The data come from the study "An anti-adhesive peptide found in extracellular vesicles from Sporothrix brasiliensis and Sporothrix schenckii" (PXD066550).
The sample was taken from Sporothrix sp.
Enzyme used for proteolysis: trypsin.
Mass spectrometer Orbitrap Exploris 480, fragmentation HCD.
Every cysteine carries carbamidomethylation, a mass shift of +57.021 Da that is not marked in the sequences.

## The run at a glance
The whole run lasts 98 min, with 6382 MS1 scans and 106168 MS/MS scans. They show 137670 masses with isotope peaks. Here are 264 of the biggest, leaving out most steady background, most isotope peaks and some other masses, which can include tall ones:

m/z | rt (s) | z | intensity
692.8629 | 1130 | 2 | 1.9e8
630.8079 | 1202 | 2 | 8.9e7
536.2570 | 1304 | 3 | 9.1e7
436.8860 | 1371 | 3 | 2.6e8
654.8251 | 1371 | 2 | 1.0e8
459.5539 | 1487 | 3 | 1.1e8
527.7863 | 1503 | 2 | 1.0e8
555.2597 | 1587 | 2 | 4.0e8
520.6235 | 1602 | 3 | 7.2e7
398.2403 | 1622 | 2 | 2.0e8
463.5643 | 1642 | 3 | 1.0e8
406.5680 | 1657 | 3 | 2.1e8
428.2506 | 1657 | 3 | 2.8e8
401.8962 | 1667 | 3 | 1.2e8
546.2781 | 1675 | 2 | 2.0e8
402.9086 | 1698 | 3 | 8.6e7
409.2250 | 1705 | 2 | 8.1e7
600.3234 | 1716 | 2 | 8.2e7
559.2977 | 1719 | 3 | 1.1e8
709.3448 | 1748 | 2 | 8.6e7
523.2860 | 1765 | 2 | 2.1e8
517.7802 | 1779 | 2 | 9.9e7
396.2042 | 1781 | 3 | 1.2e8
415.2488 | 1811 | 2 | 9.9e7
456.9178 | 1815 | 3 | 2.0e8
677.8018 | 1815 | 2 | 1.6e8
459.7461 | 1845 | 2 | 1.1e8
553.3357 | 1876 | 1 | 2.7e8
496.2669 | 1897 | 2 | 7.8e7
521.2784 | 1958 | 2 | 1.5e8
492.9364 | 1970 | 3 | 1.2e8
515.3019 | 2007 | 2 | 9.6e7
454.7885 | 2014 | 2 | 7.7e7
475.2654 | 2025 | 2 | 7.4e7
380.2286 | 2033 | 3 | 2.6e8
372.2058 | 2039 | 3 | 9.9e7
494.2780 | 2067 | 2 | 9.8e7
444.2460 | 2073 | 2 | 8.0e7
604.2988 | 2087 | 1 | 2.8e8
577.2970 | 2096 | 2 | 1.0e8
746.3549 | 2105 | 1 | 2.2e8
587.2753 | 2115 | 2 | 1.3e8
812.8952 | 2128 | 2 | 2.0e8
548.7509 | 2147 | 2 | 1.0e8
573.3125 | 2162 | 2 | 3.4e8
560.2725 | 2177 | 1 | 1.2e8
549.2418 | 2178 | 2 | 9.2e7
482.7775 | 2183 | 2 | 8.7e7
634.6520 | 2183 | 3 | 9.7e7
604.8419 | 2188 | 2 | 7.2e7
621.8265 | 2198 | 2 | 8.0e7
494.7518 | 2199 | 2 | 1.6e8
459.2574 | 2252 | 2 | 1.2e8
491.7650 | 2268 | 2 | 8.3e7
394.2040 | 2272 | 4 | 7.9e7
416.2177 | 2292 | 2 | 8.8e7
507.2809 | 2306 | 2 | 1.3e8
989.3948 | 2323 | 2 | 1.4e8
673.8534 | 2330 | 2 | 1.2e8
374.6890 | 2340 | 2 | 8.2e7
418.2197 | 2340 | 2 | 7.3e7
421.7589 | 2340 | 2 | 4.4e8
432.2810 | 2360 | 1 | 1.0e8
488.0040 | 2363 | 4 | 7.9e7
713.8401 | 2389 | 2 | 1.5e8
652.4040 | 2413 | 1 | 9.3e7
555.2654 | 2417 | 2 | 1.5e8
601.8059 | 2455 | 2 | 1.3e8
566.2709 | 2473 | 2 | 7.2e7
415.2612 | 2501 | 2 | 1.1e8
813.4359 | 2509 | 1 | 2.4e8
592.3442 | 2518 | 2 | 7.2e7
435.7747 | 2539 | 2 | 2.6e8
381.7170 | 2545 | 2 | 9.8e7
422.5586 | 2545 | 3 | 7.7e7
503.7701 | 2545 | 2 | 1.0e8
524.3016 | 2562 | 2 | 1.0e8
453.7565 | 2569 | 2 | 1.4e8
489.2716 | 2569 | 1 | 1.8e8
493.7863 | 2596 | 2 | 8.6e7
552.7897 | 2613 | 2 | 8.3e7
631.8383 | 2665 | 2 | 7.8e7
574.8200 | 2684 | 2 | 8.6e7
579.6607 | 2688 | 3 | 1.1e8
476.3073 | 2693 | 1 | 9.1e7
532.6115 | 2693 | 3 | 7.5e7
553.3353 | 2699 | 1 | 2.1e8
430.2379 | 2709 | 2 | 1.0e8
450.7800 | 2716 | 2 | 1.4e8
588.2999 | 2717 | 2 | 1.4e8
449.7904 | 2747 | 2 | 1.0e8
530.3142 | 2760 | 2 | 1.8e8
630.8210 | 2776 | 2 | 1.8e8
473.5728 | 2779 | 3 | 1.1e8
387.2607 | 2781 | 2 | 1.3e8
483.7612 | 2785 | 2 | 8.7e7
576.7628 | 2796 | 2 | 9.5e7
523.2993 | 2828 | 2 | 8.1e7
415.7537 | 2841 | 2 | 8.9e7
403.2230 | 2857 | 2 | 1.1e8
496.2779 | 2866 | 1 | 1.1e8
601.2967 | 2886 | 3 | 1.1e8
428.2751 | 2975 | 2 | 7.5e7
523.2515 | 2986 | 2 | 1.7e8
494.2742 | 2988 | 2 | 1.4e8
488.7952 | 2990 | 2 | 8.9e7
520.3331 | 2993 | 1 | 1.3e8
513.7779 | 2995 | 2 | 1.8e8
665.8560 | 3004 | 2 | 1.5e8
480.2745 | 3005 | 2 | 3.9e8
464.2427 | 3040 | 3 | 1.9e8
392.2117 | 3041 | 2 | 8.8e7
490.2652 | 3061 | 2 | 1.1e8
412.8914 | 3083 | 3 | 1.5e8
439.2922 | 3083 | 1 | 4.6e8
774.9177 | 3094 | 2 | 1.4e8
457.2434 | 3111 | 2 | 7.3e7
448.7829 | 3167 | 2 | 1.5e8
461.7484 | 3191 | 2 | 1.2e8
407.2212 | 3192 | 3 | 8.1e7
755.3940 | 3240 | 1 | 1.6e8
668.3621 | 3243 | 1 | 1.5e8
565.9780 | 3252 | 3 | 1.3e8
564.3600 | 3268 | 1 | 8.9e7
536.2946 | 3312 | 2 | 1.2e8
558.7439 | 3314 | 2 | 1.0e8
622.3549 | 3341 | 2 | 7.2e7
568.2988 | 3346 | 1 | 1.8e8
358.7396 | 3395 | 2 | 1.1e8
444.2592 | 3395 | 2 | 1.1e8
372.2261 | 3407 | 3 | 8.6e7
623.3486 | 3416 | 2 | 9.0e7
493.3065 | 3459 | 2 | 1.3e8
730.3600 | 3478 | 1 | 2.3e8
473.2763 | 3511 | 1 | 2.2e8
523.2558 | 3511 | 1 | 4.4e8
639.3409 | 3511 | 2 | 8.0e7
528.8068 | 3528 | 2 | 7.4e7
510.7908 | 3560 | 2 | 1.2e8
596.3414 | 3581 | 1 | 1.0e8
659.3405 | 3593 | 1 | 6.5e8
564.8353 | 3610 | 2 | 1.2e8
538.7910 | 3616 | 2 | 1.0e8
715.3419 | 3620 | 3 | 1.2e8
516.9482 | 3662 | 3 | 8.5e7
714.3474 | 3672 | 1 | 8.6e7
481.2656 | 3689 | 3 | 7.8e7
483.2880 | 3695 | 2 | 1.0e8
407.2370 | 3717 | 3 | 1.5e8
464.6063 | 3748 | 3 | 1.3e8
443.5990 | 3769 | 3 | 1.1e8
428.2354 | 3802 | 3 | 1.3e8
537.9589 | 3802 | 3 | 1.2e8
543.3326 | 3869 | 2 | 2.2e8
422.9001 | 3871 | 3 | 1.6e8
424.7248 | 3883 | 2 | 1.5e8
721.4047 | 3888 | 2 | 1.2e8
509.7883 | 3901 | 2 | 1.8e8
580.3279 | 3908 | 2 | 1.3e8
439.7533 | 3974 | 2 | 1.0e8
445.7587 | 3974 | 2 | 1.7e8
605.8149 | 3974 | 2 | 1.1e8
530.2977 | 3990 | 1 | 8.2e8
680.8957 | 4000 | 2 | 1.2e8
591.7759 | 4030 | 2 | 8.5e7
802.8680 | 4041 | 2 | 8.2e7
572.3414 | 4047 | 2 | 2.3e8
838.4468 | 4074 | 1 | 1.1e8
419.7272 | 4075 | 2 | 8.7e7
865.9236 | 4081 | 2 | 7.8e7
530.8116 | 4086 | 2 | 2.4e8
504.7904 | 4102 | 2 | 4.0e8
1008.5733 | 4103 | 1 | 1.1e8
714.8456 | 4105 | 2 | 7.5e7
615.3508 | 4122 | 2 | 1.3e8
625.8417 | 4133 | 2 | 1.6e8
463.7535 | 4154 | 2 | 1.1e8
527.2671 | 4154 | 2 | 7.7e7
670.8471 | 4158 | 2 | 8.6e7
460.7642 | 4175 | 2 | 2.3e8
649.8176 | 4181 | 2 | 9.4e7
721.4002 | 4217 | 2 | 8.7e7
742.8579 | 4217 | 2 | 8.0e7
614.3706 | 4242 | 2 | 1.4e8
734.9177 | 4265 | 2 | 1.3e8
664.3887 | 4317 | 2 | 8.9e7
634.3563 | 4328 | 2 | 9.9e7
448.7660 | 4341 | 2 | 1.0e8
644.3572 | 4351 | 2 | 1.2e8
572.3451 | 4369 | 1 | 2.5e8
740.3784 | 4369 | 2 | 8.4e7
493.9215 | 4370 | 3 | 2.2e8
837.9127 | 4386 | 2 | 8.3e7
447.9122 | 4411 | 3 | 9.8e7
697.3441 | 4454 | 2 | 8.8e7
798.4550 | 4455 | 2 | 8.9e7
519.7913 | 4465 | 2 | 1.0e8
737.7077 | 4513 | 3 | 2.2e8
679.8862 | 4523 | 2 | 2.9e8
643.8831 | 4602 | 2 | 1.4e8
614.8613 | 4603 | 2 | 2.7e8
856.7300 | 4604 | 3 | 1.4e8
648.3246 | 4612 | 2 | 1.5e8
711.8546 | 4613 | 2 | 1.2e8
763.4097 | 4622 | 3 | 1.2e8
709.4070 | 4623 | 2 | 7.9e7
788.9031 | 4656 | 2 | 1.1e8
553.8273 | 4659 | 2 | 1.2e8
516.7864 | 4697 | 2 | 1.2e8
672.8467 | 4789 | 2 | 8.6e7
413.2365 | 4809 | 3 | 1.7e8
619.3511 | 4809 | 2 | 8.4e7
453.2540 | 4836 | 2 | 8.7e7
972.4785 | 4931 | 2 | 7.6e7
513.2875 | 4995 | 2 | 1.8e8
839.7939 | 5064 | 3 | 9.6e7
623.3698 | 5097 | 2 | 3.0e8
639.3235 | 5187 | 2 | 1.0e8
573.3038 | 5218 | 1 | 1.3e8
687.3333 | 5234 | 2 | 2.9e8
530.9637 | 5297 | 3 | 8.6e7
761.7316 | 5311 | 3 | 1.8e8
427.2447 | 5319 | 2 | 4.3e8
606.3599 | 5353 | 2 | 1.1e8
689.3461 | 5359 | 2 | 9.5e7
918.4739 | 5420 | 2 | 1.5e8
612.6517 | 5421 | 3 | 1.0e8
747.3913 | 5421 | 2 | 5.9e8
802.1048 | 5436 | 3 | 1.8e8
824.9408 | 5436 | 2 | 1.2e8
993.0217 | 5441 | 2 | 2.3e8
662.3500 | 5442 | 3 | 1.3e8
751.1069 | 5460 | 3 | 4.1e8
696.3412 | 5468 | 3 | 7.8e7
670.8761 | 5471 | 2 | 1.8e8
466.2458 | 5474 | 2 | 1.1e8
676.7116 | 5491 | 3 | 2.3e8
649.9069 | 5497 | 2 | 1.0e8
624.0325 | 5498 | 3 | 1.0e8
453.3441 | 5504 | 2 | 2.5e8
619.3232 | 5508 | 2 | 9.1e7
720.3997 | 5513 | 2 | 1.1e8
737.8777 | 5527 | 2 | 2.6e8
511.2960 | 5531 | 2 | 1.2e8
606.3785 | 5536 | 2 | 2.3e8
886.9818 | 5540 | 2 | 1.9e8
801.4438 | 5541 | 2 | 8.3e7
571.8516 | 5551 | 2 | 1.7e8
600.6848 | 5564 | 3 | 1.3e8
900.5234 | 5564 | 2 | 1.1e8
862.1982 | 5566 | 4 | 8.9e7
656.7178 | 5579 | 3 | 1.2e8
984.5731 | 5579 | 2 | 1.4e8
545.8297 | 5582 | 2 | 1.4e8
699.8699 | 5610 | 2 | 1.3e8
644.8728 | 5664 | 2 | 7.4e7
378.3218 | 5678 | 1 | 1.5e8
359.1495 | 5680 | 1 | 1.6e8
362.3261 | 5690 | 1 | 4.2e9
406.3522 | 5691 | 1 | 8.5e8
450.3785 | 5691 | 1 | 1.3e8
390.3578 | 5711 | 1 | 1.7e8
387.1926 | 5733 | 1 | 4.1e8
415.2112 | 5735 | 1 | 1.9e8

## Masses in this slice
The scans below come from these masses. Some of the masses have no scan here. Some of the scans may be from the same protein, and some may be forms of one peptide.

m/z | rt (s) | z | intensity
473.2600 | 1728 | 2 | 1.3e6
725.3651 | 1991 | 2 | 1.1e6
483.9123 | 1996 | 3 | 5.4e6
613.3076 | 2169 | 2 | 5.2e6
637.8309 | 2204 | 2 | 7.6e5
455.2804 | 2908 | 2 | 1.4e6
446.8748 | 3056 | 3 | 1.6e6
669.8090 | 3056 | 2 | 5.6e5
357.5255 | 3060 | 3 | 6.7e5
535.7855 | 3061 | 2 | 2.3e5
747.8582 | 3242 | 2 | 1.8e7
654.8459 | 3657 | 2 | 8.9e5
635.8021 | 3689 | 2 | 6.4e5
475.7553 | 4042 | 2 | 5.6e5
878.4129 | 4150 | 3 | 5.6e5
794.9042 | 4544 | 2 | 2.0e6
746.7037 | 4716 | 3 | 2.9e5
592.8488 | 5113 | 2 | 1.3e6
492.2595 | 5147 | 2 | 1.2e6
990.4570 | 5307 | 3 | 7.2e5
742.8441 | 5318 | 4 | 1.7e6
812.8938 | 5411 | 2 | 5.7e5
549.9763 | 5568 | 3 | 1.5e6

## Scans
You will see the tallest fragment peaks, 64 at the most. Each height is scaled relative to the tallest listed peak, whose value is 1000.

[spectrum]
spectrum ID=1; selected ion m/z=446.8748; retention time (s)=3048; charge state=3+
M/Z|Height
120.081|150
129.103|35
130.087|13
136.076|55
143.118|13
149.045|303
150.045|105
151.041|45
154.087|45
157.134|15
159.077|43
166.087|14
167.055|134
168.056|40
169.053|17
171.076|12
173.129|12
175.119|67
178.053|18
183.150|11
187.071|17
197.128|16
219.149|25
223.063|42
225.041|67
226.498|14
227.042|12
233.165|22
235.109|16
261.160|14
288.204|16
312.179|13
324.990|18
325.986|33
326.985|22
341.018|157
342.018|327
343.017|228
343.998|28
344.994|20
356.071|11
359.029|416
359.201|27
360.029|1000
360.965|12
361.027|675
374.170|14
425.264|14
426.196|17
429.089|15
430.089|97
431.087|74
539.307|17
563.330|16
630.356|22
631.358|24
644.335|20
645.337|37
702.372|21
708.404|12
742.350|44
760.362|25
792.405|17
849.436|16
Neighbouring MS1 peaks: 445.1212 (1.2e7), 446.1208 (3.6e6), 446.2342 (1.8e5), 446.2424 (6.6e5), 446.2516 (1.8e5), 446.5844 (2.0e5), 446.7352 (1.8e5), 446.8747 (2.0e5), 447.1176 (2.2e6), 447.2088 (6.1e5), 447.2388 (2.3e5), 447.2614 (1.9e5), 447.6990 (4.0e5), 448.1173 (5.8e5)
Shortlist: {"DATSDFYNLHR": "90%"}
From: Cytochrome b5 heme-binding domain-containing protein (SEPCBS57363_006200, A0ABP0E248, Sporothrix epigloea)
Fragment matches:
F immonium: 120.081
Y immonium: 136.076
a2: 159.077
y1: 175.119
b2: 187.071
y2: 312.179
y3: 425.264
y4: 539.307
y5: 702.372
y6: 849.436

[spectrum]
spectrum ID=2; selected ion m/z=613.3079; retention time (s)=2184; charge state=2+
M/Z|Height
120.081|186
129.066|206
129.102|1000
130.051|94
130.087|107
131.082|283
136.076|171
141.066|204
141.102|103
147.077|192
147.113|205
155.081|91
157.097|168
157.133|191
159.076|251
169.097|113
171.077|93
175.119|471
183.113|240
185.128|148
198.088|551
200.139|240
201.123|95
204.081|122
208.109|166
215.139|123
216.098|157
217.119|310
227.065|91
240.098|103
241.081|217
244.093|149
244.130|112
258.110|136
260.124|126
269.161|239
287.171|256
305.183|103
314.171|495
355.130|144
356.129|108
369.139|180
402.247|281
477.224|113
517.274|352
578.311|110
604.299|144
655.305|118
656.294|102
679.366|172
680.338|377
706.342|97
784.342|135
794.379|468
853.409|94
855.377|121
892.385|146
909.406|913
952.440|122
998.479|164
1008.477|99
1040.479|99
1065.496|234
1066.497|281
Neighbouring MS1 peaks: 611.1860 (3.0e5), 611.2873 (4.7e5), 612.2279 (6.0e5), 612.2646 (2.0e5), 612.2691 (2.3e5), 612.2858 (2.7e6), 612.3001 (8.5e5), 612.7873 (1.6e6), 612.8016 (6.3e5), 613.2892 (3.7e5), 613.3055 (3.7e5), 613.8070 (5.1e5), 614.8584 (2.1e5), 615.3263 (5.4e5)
Shortlist: {"QVDGFTSSVSAK": "90%"}
From: Eukaryotic translation initiation factor 3 subunit H (EIF3H, A0ABP0CRI9, Sporothrix eucalyptigena)
Fragment matches:
F immonium: 120.081
y1-H2O: 129.102
y1-NH3: 130.087
y1: 147.113
a2: 200.139
y2-NH3: 201.123
y3-H2O: 287.171
y3: 305.183
y6: 578.311
p-H2O++: 604.299
y7: 679.366
y10: 998.479
b10: 1008.477

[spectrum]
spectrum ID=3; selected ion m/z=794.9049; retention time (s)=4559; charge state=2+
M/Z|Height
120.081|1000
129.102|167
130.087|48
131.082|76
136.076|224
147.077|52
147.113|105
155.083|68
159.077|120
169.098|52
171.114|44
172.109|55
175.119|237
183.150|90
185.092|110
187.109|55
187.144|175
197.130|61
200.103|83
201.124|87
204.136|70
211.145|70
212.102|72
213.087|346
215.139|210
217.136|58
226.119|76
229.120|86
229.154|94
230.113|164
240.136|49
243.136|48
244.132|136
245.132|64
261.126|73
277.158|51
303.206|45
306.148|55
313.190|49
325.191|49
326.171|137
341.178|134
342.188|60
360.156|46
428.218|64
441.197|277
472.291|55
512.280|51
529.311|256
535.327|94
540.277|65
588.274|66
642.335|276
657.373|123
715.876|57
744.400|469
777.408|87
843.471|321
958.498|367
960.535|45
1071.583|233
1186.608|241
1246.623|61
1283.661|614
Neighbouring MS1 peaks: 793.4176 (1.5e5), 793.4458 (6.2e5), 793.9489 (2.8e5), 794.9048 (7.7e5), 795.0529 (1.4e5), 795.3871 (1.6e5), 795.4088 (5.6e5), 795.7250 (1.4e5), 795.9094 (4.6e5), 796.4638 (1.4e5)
Shortlist: {"SAFPDLDVSQGPSLR": "99%"}
From: Rhomboid family protein (SEUCBS140593_008231, A0ABP0CL68, Sporothrix eucalyptigena)
Fragment matches:
F immonium: 120.081
a2: 131.082
int GP: 155.083
b2: 159.077
int VS-H2O: 169.098
y1: 175.119
int PS: 185.092
int VS: 187.109
int SL: 201.124
int PD: 213.087
int DL: 229.120
b3: 306.148
int PDL: 326.171
int FPD: 360.156
int PDLD: 441.197
y4: 472.291
y5-NH3: 512.280
y5: 529.311
y12++: 642.335
y6: 657.373
y13++: 715.876
y7: 744.400
y8: 843.471
y9: 958.498
y10: 1071.583
y11: 1186.608
y12: 1283.661

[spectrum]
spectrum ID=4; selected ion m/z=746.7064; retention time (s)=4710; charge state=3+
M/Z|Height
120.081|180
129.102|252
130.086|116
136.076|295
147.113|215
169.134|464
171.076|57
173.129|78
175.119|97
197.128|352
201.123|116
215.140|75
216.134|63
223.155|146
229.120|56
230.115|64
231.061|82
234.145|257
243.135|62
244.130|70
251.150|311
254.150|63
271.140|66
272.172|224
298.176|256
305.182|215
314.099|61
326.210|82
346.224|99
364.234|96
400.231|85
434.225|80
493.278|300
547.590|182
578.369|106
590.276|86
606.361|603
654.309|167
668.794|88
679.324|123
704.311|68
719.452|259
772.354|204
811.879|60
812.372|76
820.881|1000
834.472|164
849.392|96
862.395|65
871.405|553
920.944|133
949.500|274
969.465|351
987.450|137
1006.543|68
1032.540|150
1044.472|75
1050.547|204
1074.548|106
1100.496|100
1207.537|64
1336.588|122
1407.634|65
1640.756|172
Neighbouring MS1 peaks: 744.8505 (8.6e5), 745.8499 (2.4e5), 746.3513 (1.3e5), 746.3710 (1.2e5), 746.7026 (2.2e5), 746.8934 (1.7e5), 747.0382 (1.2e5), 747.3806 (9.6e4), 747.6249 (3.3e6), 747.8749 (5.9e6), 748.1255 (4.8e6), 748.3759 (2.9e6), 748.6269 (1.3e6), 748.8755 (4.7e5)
Shortlist: unidentified
Some peaks fit a peptide that may have been co-isolated: HLLELIDDTPVTPGETRPAYDGYEASK (4+, m/z 747.63): y1 147.113, y2 234.145, b2 251.150, y3 305.182, b3 364.234, y4 434.225, b4 493.278, b5 606.361, y6 654.309, b7 834.472, b8 949.500, b9 1050.547, y10 1100.496, y15 1640.756

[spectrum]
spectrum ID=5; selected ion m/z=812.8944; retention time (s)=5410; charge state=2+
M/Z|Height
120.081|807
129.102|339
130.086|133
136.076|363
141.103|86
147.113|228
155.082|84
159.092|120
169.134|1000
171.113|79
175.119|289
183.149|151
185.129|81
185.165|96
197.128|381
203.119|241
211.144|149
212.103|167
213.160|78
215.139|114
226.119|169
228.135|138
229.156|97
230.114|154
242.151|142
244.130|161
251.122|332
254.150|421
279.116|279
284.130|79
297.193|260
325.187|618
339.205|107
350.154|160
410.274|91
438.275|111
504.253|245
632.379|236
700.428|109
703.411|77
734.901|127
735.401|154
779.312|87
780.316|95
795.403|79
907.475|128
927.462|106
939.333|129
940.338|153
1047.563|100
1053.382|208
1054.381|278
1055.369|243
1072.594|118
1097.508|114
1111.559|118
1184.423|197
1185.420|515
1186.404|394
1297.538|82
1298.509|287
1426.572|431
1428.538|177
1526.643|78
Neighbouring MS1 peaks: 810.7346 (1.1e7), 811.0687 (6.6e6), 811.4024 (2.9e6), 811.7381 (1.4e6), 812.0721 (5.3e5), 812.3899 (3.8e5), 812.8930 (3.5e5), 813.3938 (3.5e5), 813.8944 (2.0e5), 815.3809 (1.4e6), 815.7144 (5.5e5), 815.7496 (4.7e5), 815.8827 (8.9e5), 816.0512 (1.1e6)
Shortlist: {"FMAYGFGM(+15.99)APIQFK at M+1": "85%"}
From: Protein Mpv17 (SEUCBS140593_007945, A0ABP0CHE5, Sporothrix eucalyptigena)
Fragment matches:
F immonium: 120.081
y1-H2O: 129.102
y1-NH3: 130.086
Y immonium: 136.076
y1: 147.113
a2: 251.122
b2: 279.116
int PIQ: 339.205
b3: 350.154
y5: 632.379
y6: 703.411
y8: 907.475
y10-CH4SO: 1047.563
y10: 1111.559

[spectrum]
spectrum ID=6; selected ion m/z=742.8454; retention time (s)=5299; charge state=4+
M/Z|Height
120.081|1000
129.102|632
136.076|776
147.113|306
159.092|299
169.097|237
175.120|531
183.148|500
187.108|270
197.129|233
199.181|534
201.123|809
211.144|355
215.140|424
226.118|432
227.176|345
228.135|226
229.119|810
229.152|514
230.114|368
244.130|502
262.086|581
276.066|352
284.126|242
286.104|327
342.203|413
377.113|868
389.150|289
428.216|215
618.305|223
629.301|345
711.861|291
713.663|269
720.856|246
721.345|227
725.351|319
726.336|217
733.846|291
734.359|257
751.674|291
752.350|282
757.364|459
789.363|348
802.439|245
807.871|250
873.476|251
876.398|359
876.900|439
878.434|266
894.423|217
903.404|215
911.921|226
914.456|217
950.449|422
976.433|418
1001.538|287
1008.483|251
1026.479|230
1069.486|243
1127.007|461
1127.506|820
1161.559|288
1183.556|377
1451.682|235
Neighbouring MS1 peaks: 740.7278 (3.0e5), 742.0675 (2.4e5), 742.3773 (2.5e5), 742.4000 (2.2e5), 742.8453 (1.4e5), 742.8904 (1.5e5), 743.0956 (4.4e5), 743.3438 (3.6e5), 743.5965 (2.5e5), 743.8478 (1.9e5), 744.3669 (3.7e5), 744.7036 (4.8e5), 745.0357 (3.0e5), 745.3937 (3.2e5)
Shortlist: {"TCDLLLDSVEAHYTDLNNHQYYQR": "99%"}
From: Eukaryotic translation initiation factor 3 subunit H (EIF3H, A0ABP0CRI9, Sporothrix eucalyptigena)
Fragment matches:
Y immonium: 136.076
y1: 175.120
b2: 262.086
int DLL: 342.203
b3: 377.113
int CDL: 389.150
y9++: 618.305
y4: 629.301
y11++: 726.336
y18+++: 751.674
y5: 757.364
y19+++: 789.363
y12++: 807.871
y13++: 876.398
y13++ iso1: 876.900
y6: 894.423
y14-NH3++: 903.404
y14++: 911.921
y15++: 976.433
y7: 1008.483
y17++: 1069.486
y18++: 1127.007
y18++ iso1: 1127.506
y19++: 1183.556
y11: 1451.682

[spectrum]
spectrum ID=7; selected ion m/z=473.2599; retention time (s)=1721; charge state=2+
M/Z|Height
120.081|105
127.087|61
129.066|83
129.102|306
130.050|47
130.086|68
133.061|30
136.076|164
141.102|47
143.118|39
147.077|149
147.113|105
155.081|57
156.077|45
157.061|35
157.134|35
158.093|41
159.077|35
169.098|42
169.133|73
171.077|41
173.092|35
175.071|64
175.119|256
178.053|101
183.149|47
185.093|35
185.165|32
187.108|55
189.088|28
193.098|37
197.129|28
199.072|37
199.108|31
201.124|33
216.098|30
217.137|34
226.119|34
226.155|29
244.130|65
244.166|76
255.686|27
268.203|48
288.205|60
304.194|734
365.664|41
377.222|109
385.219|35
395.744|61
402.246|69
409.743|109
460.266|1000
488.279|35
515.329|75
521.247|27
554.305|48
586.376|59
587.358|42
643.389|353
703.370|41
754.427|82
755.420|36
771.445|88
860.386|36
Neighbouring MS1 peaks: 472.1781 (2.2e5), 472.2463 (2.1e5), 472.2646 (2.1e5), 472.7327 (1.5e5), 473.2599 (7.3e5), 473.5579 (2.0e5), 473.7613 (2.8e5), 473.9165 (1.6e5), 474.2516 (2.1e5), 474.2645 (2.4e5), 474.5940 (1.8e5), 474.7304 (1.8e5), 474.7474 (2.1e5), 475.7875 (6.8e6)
Shortlist: {"SSQGALNLR": "99%"}
From: Eukaryotic translation initiation factor 3 subunit H (EIF3H, A0ABP0CRI9, Sporothrix eucalyptigena)
Fragment matches:
a2: 147.077
b2-H2O: 157.061
y1-NH3: 158.093
b2: 175.071
y1: 175.119
y2: 288.205
y3-NH3: 385.219
y3: 402.246
y4: 515.329
y5: 586.376
y6: 643.389
y7-NH3: 754.427
y7: 771.445

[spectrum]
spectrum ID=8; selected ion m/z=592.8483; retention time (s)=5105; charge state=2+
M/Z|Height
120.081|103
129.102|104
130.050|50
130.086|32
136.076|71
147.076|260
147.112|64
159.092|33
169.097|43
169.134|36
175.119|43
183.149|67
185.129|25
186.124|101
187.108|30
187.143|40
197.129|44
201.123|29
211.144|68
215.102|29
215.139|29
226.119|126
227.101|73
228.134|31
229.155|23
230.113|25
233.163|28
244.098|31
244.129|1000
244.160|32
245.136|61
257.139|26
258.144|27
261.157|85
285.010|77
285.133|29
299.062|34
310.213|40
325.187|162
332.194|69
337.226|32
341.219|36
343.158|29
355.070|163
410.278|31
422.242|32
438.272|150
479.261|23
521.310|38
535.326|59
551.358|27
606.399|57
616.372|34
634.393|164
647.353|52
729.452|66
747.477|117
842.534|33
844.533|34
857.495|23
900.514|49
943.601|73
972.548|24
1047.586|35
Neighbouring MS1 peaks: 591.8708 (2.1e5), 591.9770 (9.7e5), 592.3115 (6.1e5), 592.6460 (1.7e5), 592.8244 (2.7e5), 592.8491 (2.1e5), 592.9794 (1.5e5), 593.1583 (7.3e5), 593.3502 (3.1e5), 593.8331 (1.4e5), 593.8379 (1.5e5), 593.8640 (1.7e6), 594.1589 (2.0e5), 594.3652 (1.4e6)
Shortlist: {"VDQILNLLEK": "90%"}
From: GPN-loop GTPase (SEUCBS140593_009879, A0ABP0CYJ7, Sporothrix eucalyptigena)
Fragment matches:
y1-H2O: 129.102
y1-NH3: 130.086
y1: 147.112
a2: 187.108
b2: 215.102
y2-H2O: 258.144
b3: 343.158
y5: 616.372
y6: 729.452
y7: 842.534

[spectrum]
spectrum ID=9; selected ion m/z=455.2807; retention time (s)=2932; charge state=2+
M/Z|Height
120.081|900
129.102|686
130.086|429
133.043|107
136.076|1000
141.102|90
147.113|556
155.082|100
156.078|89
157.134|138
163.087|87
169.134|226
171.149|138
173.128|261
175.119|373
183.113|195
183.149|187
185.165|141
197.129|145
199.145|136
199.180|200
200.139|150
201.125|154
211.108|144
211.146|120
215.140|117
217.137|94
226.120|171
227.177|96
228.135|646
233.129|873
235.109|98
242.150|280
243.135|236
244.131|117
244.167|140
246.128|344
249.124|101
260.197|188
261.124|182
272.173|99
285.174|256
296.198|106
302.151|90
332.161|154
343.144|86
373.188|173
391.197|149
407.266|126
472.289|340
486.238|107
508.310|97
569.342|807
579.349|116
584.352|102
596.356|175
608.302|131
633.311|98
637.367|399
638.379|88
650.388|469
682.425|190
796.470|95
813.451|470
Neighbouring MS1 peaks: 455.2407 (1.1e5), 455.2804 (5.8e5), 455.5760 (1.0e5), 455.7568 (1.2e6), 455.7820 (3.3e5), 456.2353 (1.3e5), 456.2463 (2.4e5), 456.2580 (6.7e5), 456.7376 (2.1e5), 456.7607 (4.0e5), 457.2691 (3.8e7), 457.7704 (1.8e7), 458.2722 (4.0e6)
Shortlist: {"LNLPPVTR": "98%"}
From: Rhomboid family protein (SEUCBS140593_008231, A0ABP0CL68, Sporothrix eucalyptigena)
Fragment matches:
y1: 175.119
a2: 200.139
b2-NH3: 211.108
b2: 228.135
y5++: 285.174
y4: 472.289
y5: 569.342
y6: 682.425
y7: 796.470

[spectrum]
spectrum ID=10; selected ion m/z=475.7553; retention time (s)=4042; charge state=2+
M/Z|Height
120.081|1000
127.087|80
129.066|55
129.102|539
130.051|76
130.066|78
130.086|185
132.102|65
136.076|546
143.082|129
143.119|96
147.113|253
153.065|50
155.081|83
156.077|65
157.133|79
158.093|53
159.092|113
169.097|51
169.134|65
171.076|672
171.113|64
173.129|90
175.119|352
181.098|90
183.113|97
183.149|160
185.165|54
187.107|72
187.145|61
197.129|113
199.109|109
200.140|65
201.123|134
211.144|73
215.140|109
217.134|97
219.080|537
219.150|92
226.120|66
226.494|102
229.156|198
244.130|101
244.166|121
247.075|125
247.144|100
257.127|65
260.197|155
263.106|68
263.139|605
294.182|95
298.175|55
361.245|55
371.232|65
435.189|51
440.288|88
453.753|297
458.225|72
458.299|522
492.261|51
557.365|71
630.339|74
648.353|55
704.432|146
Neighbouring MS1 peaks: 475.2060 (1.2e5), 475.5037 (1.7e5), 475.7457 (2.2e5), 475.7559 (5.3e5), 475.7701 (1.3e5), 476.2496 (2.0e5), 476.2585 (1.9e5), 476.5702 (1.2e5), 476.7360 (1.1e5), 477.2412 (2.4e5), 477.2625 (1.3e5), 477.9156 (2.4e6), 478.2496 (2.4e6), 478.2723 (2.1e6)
Shortlist: {"DMFVPTLK": "99%"}
From: Protein Mpv17 (SEUCBS140593_007945, A0ABP0CHE5, Sporothrix eucalyptigena)
Fragment matches:
F immonium: 120.081
y1-H2O: 129.102
y1-NH3: 130.086
y1: 147.113
a2: 219.080
b2: 247.075
y2: 260.197
int VPT: 298.175
y3: 361.245
y4-H2O: 440.288
y4: 458.299
y5: 557.365
y6: 704.432

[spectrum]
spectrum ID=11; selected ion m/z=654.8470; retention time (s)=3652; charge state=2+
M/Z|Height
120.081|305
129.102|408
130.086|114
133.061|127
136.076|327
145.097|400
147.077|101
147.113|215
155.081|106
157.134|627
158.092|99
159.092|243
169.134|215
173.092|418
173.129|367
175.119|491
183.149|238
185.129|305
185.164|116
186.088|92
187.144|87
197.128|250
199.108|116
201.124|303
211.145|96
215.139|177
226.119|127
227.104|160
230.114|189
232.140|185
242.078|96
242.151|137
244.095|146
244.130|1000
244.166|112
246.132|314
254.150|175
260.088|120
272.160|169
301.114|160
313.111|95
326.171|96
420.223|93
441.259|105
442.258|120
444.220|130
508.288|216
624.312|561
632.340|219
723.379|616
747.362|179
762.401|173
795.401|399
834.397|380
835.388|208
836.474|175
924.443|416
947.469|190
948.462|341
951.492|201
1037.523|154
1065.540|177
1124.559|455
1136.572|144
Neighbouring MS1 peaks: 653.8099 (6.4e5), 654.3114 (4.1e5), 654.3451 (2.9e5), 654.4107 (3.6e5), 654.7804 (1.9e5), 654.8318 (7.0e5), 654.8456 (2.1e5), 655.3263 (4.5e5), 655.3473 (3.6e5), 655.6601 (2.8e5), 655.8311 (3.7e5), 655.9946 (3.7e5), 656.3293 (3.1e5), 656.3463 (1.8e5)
Shortlist: {"AISLEATDYAVR": "90%"}
From: Branched-chain-amino-acid aminotransferase (BAT2, A0ABP0AMI4, Sporothrix eucalyptigena)
Fragment matches:
Y immonium: 136.076
a2: 157.134
y1-NH3: 158.092
y1: 175.119
b2: 185.129
a3: 244.166
b3-H2O: 254.150
b3: 272.160
y4: 508.288
y7: 795.401
y8: 924.443
y9: 1037.523
y10: 1124.559

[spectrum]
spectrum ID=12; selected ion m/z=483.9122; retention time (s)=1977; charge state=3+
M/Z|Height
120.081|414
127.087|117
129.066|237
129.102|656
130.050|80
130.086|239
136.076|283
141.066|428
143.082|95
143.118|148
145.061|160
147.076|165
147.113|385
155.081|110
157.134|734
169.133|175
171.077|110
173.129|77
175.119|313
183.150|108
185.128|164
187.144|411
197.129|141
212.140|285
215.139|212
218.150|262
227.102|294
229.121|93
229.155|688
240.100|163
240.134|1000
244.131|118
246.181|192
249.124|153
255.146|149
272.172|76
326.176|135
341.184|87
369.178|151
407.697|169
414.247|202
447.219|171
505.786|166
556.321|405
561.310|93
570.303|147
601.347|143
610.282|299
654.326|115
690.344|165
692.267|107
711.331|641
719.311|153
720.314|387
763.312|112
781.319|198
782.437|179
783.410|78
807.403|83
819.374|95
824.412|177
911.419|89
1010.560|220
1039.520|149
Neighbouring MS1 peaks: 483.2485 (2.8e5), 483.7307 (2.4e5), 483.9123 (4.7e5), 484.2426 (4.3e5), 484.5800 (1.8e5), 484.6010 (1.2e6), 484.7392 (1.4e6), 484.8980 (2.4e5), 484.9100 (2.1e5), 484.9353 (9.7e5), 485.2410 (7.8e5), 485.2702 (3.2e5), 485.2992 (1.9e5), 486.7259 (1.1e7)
Shortlist: {"GHQNDASAIAAAAPR": "90%"}
From: Eukaryotic translation initiation factor 3 subunit H (EIF3H, A0ABP0CRI9, Sporothrix eucalyptigena)
Fragment matches:
y1: 175.119
y2-NH3: 255.146
y2: 272.172
y4: 414.247
y6: 556.321
b8-H2O: 763.312
b8: 781.319

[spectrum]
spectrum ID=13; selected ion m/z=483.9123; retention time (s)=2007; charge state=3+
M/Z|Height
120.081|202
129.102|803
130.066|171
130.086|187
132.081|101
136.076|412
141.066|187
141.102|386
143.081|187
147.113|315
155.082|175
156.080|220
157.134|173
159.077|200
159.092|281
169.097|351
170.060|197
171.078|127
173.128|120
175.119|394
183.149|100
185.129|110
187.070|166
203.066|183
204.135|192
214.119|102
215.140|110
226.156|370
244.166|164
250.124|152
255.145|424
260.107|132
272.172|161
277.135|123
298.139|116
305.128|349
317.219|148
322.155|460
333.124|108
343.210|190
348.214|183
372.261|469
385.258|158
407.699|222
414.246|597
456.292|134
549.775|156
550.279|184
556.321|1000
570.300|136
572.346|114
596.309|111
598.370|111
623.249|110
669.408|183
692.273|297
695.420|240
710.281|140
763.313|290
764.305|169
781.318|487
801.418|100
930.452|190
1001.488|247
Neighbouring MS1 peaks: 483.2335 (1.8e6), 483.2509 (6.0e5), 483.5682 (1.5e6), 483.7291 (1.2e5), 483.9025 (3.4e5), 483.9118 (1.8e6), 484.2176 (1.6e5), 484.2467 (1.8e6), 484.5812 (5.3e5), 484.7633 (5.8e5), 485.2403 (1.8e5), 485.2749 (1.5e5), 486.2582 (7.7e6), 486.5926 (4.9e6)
The same precursor as scan 12. The peaks in common include scan 12's b8, y1, y2, y4 and y6.
Shortlist: {"GHQNDASAIAAAAPR": "99%"}
From: Eukaryotic translation initiation factor 3 subunit H (EIF3H, A0ABP0CRI9, Sporothrix eucalyptigena)
Fragment matches:
y1: 175.119
int AAA: 214.119
y2-NH3: 255.145
y2: 272.172
y3: 343.210
y4: 414.246
y6: 556.321
b6: 623.249
y7: 669.408
b7-H2O: 692.273
b7: 710.281
b8-H2O: 763.313
b8-NH3: 764.305
b8: 781.318

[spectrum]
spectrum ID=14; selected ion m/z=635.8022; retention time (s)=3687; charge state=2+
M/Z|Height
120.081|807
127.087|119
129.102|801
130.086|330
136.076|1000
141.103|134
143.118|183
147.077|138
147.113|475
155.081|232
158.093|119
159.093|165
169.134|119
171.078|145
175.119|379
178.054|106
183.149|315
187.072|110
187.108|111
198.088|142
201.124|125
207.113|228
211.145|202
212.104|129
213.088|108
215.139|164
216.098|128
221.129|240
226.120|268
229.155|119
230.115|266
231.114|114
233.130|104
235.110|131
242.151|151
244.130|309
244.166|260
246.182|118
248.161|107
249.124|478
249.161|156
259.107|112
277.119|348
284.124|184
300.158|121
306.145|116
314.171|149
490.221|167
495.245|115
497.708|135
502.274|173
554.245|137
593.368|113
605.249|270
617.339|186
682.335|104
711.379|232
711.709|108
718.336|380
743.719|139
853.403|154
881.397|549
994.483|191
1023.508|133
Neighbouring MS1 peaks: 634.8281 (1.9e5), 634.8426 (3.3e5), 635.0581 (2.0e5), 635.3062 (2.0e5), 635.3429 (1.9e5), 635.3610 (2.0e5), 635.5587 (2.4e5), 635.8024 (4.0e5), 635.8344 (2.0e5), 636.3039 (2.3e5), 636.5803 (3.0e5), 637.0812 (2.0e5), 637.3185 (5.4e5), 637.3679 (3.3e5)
Shortlist: {"EFIYIDEEGR": "99%"}
From: ENTH domain-containing protein (SEUCBS140593_004303, A0ABP0BMC5, Sporothrix eucalyptigena)
Fragment matches:
F immonium: 120.081
Y immonium: 136.076
y1-NH3: 158.093
y1: 175.119
a2: 249.124
b2-H2O: 259.107
b2: 277.119
y4: 490.221
y5: 605.249
y6: 718.336
y7: 881.397
y8: 994.483

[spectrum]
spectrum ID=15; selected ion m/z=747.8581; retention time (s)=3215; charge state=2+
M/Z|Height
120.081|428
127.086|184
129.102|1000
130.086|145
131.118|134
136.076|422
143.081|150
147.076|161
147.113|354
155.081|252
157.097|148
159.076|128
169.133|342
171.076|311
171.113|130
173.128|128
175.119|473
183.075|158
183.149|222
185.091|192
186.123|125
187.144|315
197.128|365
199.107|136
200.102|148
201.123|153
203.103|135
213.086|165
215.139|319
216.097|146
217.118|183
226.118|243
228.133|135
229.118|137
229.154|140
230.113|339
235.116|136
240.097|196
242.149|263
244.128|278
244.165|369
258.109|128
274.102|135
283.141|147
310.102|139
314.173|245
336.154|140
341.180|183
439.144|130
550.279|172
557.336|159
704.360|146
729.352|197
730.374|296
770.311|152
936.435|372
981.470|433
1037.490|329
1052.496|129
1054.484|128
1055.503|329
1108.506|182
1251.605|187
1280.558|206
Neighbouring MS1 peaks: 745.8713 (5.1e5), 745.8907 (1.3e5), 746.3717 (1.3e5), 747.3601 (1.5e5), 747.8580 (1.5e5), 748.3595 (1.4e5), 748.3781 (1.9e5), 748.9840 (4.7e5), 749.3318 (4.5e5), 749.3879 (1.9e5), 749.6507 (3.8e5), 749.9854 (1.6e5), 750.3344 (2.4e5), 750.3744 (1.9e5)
Shortlist: {"LTGDATGTNNPFMR": "80%"}
From: ENTH domain-containing protein (SEUCBS140593_004303, A0ABP0BMC5, Sporothrix eucalyptigena), if the peptide is right
Fragment matches:
F immonium: 120.081
y1: 175.119
a2: 187.144
b2-H2O: 197.128
b2: 215.139
int ATG: 230.113
a3: 244.165
int TGD: 274.102
y4: 550.279
y8: 936.435
y9: 1037.490
y10: 1108.506
y12: 1280.558

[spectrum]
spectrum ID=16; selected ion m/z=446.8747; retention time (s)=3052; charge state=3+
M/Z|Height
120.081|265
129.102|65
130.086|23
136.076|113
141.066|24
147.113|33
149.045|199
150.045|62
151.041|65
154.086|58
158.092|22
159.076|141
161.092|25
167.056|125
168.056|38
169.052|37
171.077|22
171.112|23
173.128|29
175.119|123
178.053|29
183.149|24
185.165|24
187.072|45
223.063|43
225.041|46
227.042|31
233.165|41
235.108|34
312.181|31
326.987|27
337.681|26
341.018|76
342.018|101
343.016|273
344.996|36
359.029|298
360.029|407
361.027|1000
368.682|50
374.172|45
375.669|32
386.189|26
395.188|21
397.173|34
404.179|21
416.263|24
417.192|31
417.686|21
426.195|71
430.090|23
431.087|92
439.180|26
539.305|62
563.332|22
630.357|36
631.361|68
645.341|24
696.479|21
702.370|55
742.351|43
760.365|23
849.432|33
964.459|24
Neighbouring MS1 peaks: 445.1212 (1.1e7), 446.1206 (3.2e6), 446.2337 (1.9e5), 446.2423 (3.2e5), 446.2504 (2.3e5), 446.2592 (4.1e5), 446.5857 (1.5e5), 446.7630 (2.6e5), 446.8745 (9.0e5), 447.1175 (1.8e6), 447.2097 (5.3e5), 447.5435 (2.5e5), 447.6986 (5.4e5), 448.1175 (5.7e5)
Same precursor as scan 1 and at about the same time. Recurring here: that scan's b2, y1, y2, y4, y5 and y6.
Shortlist: {"DATSDFYNLHR": "99%"}
From: Cytochrome b5 heme-binding domain-containing protein (SEPCBS57363_006200, A0ABP0E248, Sporothrix epigloea)
Fragment matches:
F immonium: 120.081
Y immonium: 136.076
y1-NH3: 158.092
a2: 159.076
y1: 175.119
b2: 187.072
y2: 312.181
y4: 539.305
y5: 702.370
y6: 849.432
y7: 964.459

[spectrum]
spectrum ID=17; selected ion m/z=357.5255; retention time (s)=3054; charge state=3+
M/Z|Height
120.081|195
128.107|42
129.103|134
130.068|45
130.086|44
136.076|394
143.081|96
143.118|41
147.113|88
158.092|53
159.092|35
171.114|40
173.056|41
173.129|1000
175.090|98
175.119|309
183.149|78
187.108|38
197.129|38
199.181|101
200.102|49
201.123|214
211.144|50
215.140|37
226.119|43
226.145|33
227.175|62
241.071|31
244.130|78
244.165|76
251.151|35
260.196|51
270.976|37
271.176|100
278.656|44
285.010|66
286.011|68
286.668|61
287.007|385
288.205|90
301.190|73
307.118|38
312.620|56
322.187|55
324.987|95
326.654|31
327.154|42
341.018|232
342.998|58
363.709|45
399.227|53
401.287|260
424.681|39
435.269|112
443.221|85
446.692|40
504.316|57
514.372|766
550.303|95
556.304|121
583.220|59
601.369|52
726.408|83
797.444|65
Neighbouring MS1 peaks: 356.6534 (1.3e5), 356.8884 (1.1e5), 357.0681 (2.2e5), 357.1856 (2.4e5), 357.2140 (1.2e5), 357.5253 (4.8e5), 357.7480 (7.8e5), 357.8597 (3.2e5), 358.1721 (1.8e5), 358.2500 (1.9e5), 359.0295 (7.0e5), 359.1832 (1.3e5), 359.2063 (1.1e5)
Shortlist: {"MAAAGILHMR": "90%"}
From: Cytochrome b5 heme-binding domain-containing protein (SEPCBS57363_006200, A0ABP0E248, Sporothrix epigloea)
Fragment matches:
y1-NH3: 158.092
a2: 175.090
y1: 175.119
y4++: 278.656
b4-H2O: 327.154
y6++: 363.709
y7++: 399.227
y3: 443.221
y4: 556.304
y6: 726.408
y7: 797.444

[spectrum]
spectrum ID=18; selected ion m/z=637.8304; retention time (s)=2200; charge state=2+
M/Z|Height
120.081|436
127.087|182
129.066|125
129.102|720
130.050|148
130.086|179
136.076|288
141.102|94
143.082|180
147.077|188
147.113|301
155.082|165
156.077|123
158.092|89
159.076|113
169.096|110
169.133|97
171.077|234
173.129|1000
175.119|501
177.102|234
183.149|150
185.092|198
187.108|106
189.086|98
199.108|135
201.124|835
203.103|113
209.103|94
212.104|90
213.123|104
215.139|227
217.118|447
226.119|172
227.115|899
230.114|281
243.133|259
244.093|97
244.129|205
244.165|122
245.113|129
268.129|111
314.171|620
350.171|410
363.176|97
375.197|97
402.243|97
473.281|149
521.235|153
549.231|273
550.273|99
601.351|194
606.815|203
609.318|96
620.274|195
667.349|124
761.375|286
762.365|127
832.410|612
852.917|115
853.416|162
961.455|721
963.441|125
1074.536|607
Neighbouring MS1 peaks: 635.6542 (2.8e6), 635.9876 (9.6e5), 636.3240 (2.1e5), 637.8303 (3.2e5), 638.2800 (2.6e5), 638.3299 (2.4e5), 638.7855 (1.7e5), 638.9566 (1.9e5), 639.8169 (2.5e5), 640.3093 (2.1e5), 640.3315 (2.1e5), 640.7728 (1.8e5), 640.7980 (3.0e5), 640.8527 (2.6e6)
Shortlist: none found

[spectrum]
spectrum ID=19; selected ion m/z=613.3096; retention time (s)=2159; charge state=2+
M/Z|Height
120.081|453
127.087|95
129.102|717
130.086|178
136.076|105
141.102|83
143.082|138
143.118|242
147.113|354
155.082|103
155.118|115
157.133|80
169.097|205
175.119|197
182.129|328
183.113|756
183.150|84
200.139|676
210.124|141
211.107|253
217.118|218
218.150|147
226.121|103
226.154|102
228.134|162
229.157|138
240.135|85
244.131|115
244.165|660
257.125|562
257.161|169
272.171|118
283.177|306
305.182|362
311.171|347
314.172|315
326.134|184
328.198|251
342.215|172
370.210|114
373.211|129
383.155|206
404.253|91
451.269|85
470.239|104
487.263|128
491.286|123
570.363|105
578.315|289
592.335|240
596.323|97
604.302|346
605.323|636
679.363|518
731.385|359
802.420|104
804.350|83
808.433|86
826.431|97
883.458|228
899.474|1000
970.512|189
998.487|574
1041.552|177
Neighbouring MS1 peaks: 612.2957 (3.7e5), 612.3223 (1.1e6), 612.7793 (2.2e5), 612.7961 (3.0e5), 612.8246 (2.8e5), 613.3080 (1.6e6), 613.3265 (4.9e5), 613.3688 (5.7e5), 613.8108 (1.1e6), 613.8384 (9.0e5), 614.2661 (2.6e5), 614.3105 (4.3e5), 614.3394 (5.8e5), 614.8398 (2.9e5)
The same precursor as scan 2 and at about the same time. Recurring here: scan 2's y1, y3, y6, y7 and y10.
Shortlist: {"QVDGFTSSVSAK": "99%"}
From: Eukaryotic translation initiation factor 3 subunit H (EIF3H, A0ABP0CRI9, Sporothrix eucalyptigena)
Fragment matches:
F immonium: 120.081
y1-H2O: 129.102
y1-NH3: 130.086
y1: 147.113
a2: 200.139
b2-H2O: 210.124
b2-NH3: 211.107
y2: 218.150
b2: 228.134
y3: 305.182
b3-NH3: 326.134
b4-NH3: 383.155
y4: 404.253
y5: 491.286
y6: 578.315
p-H2O++: 604.302
y7: 679.363
b8-H2O: 804.350
y8: 826.431
y9: 883.458
y10: 998.487

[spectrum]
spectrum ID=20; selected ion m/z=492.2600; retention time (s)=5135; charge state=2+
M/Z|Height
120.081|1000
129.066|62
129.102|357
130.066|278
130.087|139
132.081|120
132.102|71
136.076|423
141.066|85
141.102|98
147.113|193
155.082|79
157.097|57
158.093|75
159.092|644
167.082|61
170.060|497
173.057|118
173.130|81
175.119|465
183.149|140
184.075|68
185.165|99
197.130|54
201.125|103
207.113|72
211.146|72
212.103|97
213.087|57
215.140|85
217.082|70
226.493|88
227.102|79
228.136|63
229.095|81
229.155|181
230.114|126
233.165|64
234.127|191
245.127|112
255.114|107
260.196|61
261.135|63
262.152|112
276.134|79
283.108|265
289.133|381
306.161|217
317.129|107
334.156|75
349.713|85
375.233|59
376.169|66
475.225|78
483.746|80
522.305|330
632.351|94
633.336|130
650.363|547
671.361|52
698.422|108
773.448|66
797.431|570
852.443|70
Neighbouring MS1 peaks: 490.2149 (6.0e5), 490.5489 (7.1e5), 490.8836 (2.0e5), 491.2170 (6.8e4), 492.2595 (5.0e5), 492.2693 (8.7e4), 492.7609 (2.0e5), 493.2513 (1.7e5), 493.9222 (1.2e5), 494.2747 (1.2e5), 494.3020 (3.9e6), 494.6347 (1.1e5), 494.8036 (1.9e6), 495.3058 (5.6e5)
Shortlist: {"WFQFLSR": "99%"}
From: Protein Mpv17 (SEUCBS140593_007945, A0ABP0CHE5, Sporothrix eucalyptigena)
Fragment matches:
F immonium: 120.081
y1-NH3: 158.093
W immonium: 159.092
int LS-CO: 173.130
y1: 175.119
int LS: 201.125
y2-NH3: 245.127
y2: 262.152
int FQ: 276.134
a2: 306.161
b2: 334.156
y3: 375.233
p-NH3++: 483.746
y4: 522.305
y5-H2O: 632.351
y5-NH3: 633.336
y5: 650.363
y6: 797.431

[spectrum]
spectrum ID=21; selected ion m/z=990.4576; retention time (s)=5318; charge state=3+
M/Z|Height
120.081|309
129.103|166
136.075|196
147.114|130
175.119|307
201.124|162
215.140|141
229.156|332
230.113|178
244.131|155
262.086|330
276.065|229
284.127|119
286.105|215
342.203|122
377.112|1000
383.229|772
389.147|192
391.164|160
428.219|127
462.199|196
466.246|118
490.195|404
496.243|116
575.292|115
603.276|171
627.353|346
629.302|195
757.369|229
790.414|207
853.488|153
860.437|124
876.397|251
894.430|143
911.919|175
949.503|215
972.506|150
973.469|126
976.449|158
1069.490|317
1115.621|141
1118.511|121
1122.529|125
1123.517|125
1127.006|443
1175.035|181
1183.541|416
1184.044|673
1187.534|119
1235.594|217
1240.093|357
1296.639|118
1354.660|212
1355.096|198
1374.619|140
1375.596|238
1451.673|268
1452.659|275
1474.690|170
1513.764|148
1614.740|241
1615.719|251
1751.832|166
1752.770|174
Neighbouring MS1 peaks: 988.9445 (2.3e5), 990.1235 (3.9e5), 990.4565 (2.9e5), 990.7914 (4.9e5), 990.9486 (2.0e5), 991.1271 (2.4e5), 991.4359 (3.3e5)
Shortlist: {"TCDLLLDSVEAHYTDLNNHQYYQR at M+1": "99%"}
From: Eukaryotic translation initiation factor 3 subunit H (EIF3H, A0ABP0CRI9, Sporothrix eucalyptigena)
Fragment matches:
Y immonium: 136.075
y1: 175.119
b2: 262.086
int CD: 276.065
int DLL: 342.203
b3: 377.112
int CDL: 389.147
y3: 466.246
b4: 490.195
b5: 603.276
y4: 629.302
y5: 757.369
y13++: 876.397
y6: 894.430
y14++: 911.919
y15++: 976.449
y17++: 1069.490
y8: 1122.529
y18++: 1127.006
y19-NH3++: 1175.035
y19++: 1183.541
y19++ iso1: 1184.044
y9: 1235.594
y20++: 1240.093
y21++: 1296.639
y11: 1451.673
y12: 1614.740

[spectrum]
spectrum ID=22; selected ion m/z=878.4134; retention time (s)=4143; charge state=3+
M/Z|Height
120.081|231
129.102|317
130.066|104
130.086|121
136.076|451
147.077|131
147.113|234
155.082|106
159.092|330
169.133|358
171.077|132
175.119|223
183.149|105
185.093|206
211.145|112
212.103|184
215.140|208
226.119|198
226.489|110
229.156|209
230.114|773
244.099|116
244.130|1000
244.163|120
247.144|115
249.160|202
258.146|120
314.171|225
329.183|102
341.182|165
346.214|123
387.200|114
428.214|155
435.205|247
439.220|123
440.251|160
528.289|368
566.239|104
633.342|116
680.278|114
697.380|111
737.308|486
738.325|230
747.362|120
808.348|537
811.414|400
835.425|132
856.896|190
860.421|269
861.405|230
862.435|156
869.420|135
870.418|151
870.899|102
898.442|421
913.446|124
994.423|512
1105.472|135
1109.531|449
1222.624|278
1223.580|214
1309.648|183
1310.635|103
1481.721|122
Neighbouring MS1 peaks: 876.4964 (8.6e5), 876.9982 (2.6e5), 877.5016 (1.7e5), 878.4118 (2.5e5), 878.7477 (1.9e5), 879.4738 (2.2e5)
Shortlist: no reliable match

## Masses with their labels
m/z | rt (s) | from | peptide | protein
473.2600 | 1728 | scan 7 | SSQGALNLR | EIF3H
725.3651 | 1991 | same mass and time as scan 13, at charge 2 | GHQNDASAIAAAAPR | EIF3H
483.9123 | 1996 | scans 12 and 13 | GHQNDASAIAAAAPR | EIF3H
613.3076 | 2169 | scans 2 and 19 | QVDGFTSSVSAK | EIF3H
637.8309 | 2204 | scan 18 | unknown | -
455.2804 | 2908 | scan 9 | LNLPPVTR | Rhomboid family protein (A0ABP0CL68)
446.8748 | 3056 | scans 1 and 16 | DATSDFYNLHR | Cytochrome b5 heme-binding domain-containing protein (A0ABP0E248)
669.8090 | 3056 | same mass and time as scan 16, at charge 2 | DATSDFYNLHR | Cytochrome b5 heme-binding domain-containing protein (A0ABP0E248)
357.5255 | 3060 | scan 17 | MAAAGILHMR | Cytochrome b5 heme-binding domain-containing protein (A0ABP0E248)
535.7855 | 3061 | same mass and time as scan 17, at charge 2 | MAAAGILHMR | Cytochrome b5 heme-binding domain-containing protein (A0ABP0E248)
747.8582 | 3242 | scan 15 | LTGDATGTNNPFMR (uncertain) | ENTH domain-containing protein (A0ABP0BMC5), if the peptide is right
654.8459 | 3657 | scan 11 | AISLEATDYAVR | BAT2
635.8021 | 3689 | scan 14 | EFIYIDEEGR | ENTH domain-containing protein (A0ABP0BMC5)
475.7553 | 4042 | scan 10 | DMFVPTLK | Protein Mpv17 (A0ABP0CHE5)
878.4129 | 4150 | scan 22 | unknown | -
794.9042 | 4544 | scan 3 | SAFPDLDVSQGPSLR | Rhomboid family protein (A0ABP0CL68)
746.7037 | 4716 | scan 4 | unknown | -
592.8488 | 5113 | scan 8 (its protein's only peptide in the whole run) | VDQILNLLEK | GPN-loop GTPase (A0ABP0CYJ7) (rests on one peptide)
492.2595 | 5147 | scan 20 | WFQFLSR | Protein Mpv17 (A0ABP0CHE5)
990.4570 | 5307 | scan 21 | TCDLLLDSVEAHYTDLNNHQYYQR at M+1 | EIF3H
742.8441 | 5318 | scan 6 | TCDLLLDSVEAHYTDLNNHQYYQR | EIF3H
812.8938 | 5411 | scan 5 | FMAYGFGM(+15.99)APIQFK at M+1 | Protein Mpv17 (A0ABP0CHE5)
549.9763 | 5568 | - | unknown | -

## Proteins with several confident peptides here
- Scans 1, 16 and 17: 2 peptides of Cytochrome b5 heme-binding domain-containing protein (SEPCBS57363_006200, A0ABP0E248, Sporothrix epigloea). These scans cover residues 61-71 and 163-172 of its 528 residues.
- Scans 2, 6, 7, 12, 13, 19 and 21: 4 peptides of Eukaryotic translation initiation factor 3 subunit H (EIF3H, A0ABP0CRI9, Sporothrix eucalyptigena). These scans cover residues 74-88, 156-164, 262-285 and 349-360 of its 371 residues.
- Scans 3 and 9: 2 peptides of Rhomboid family protein (SEUCBS140593_008231, A0ABP0CL68, Sporothrix eucalyptigena). These scans cover residues 5-12 and 208-222 of its 399 residues.
- Scans 5, 10 and 20: 3 peptides of Protein Mpv17 (SEUCBS140593_007945, A0ABP0CHE5, Sporothrix eucalyptigena). These scans cover residues 163-183 and 237-244 of its 306 residues.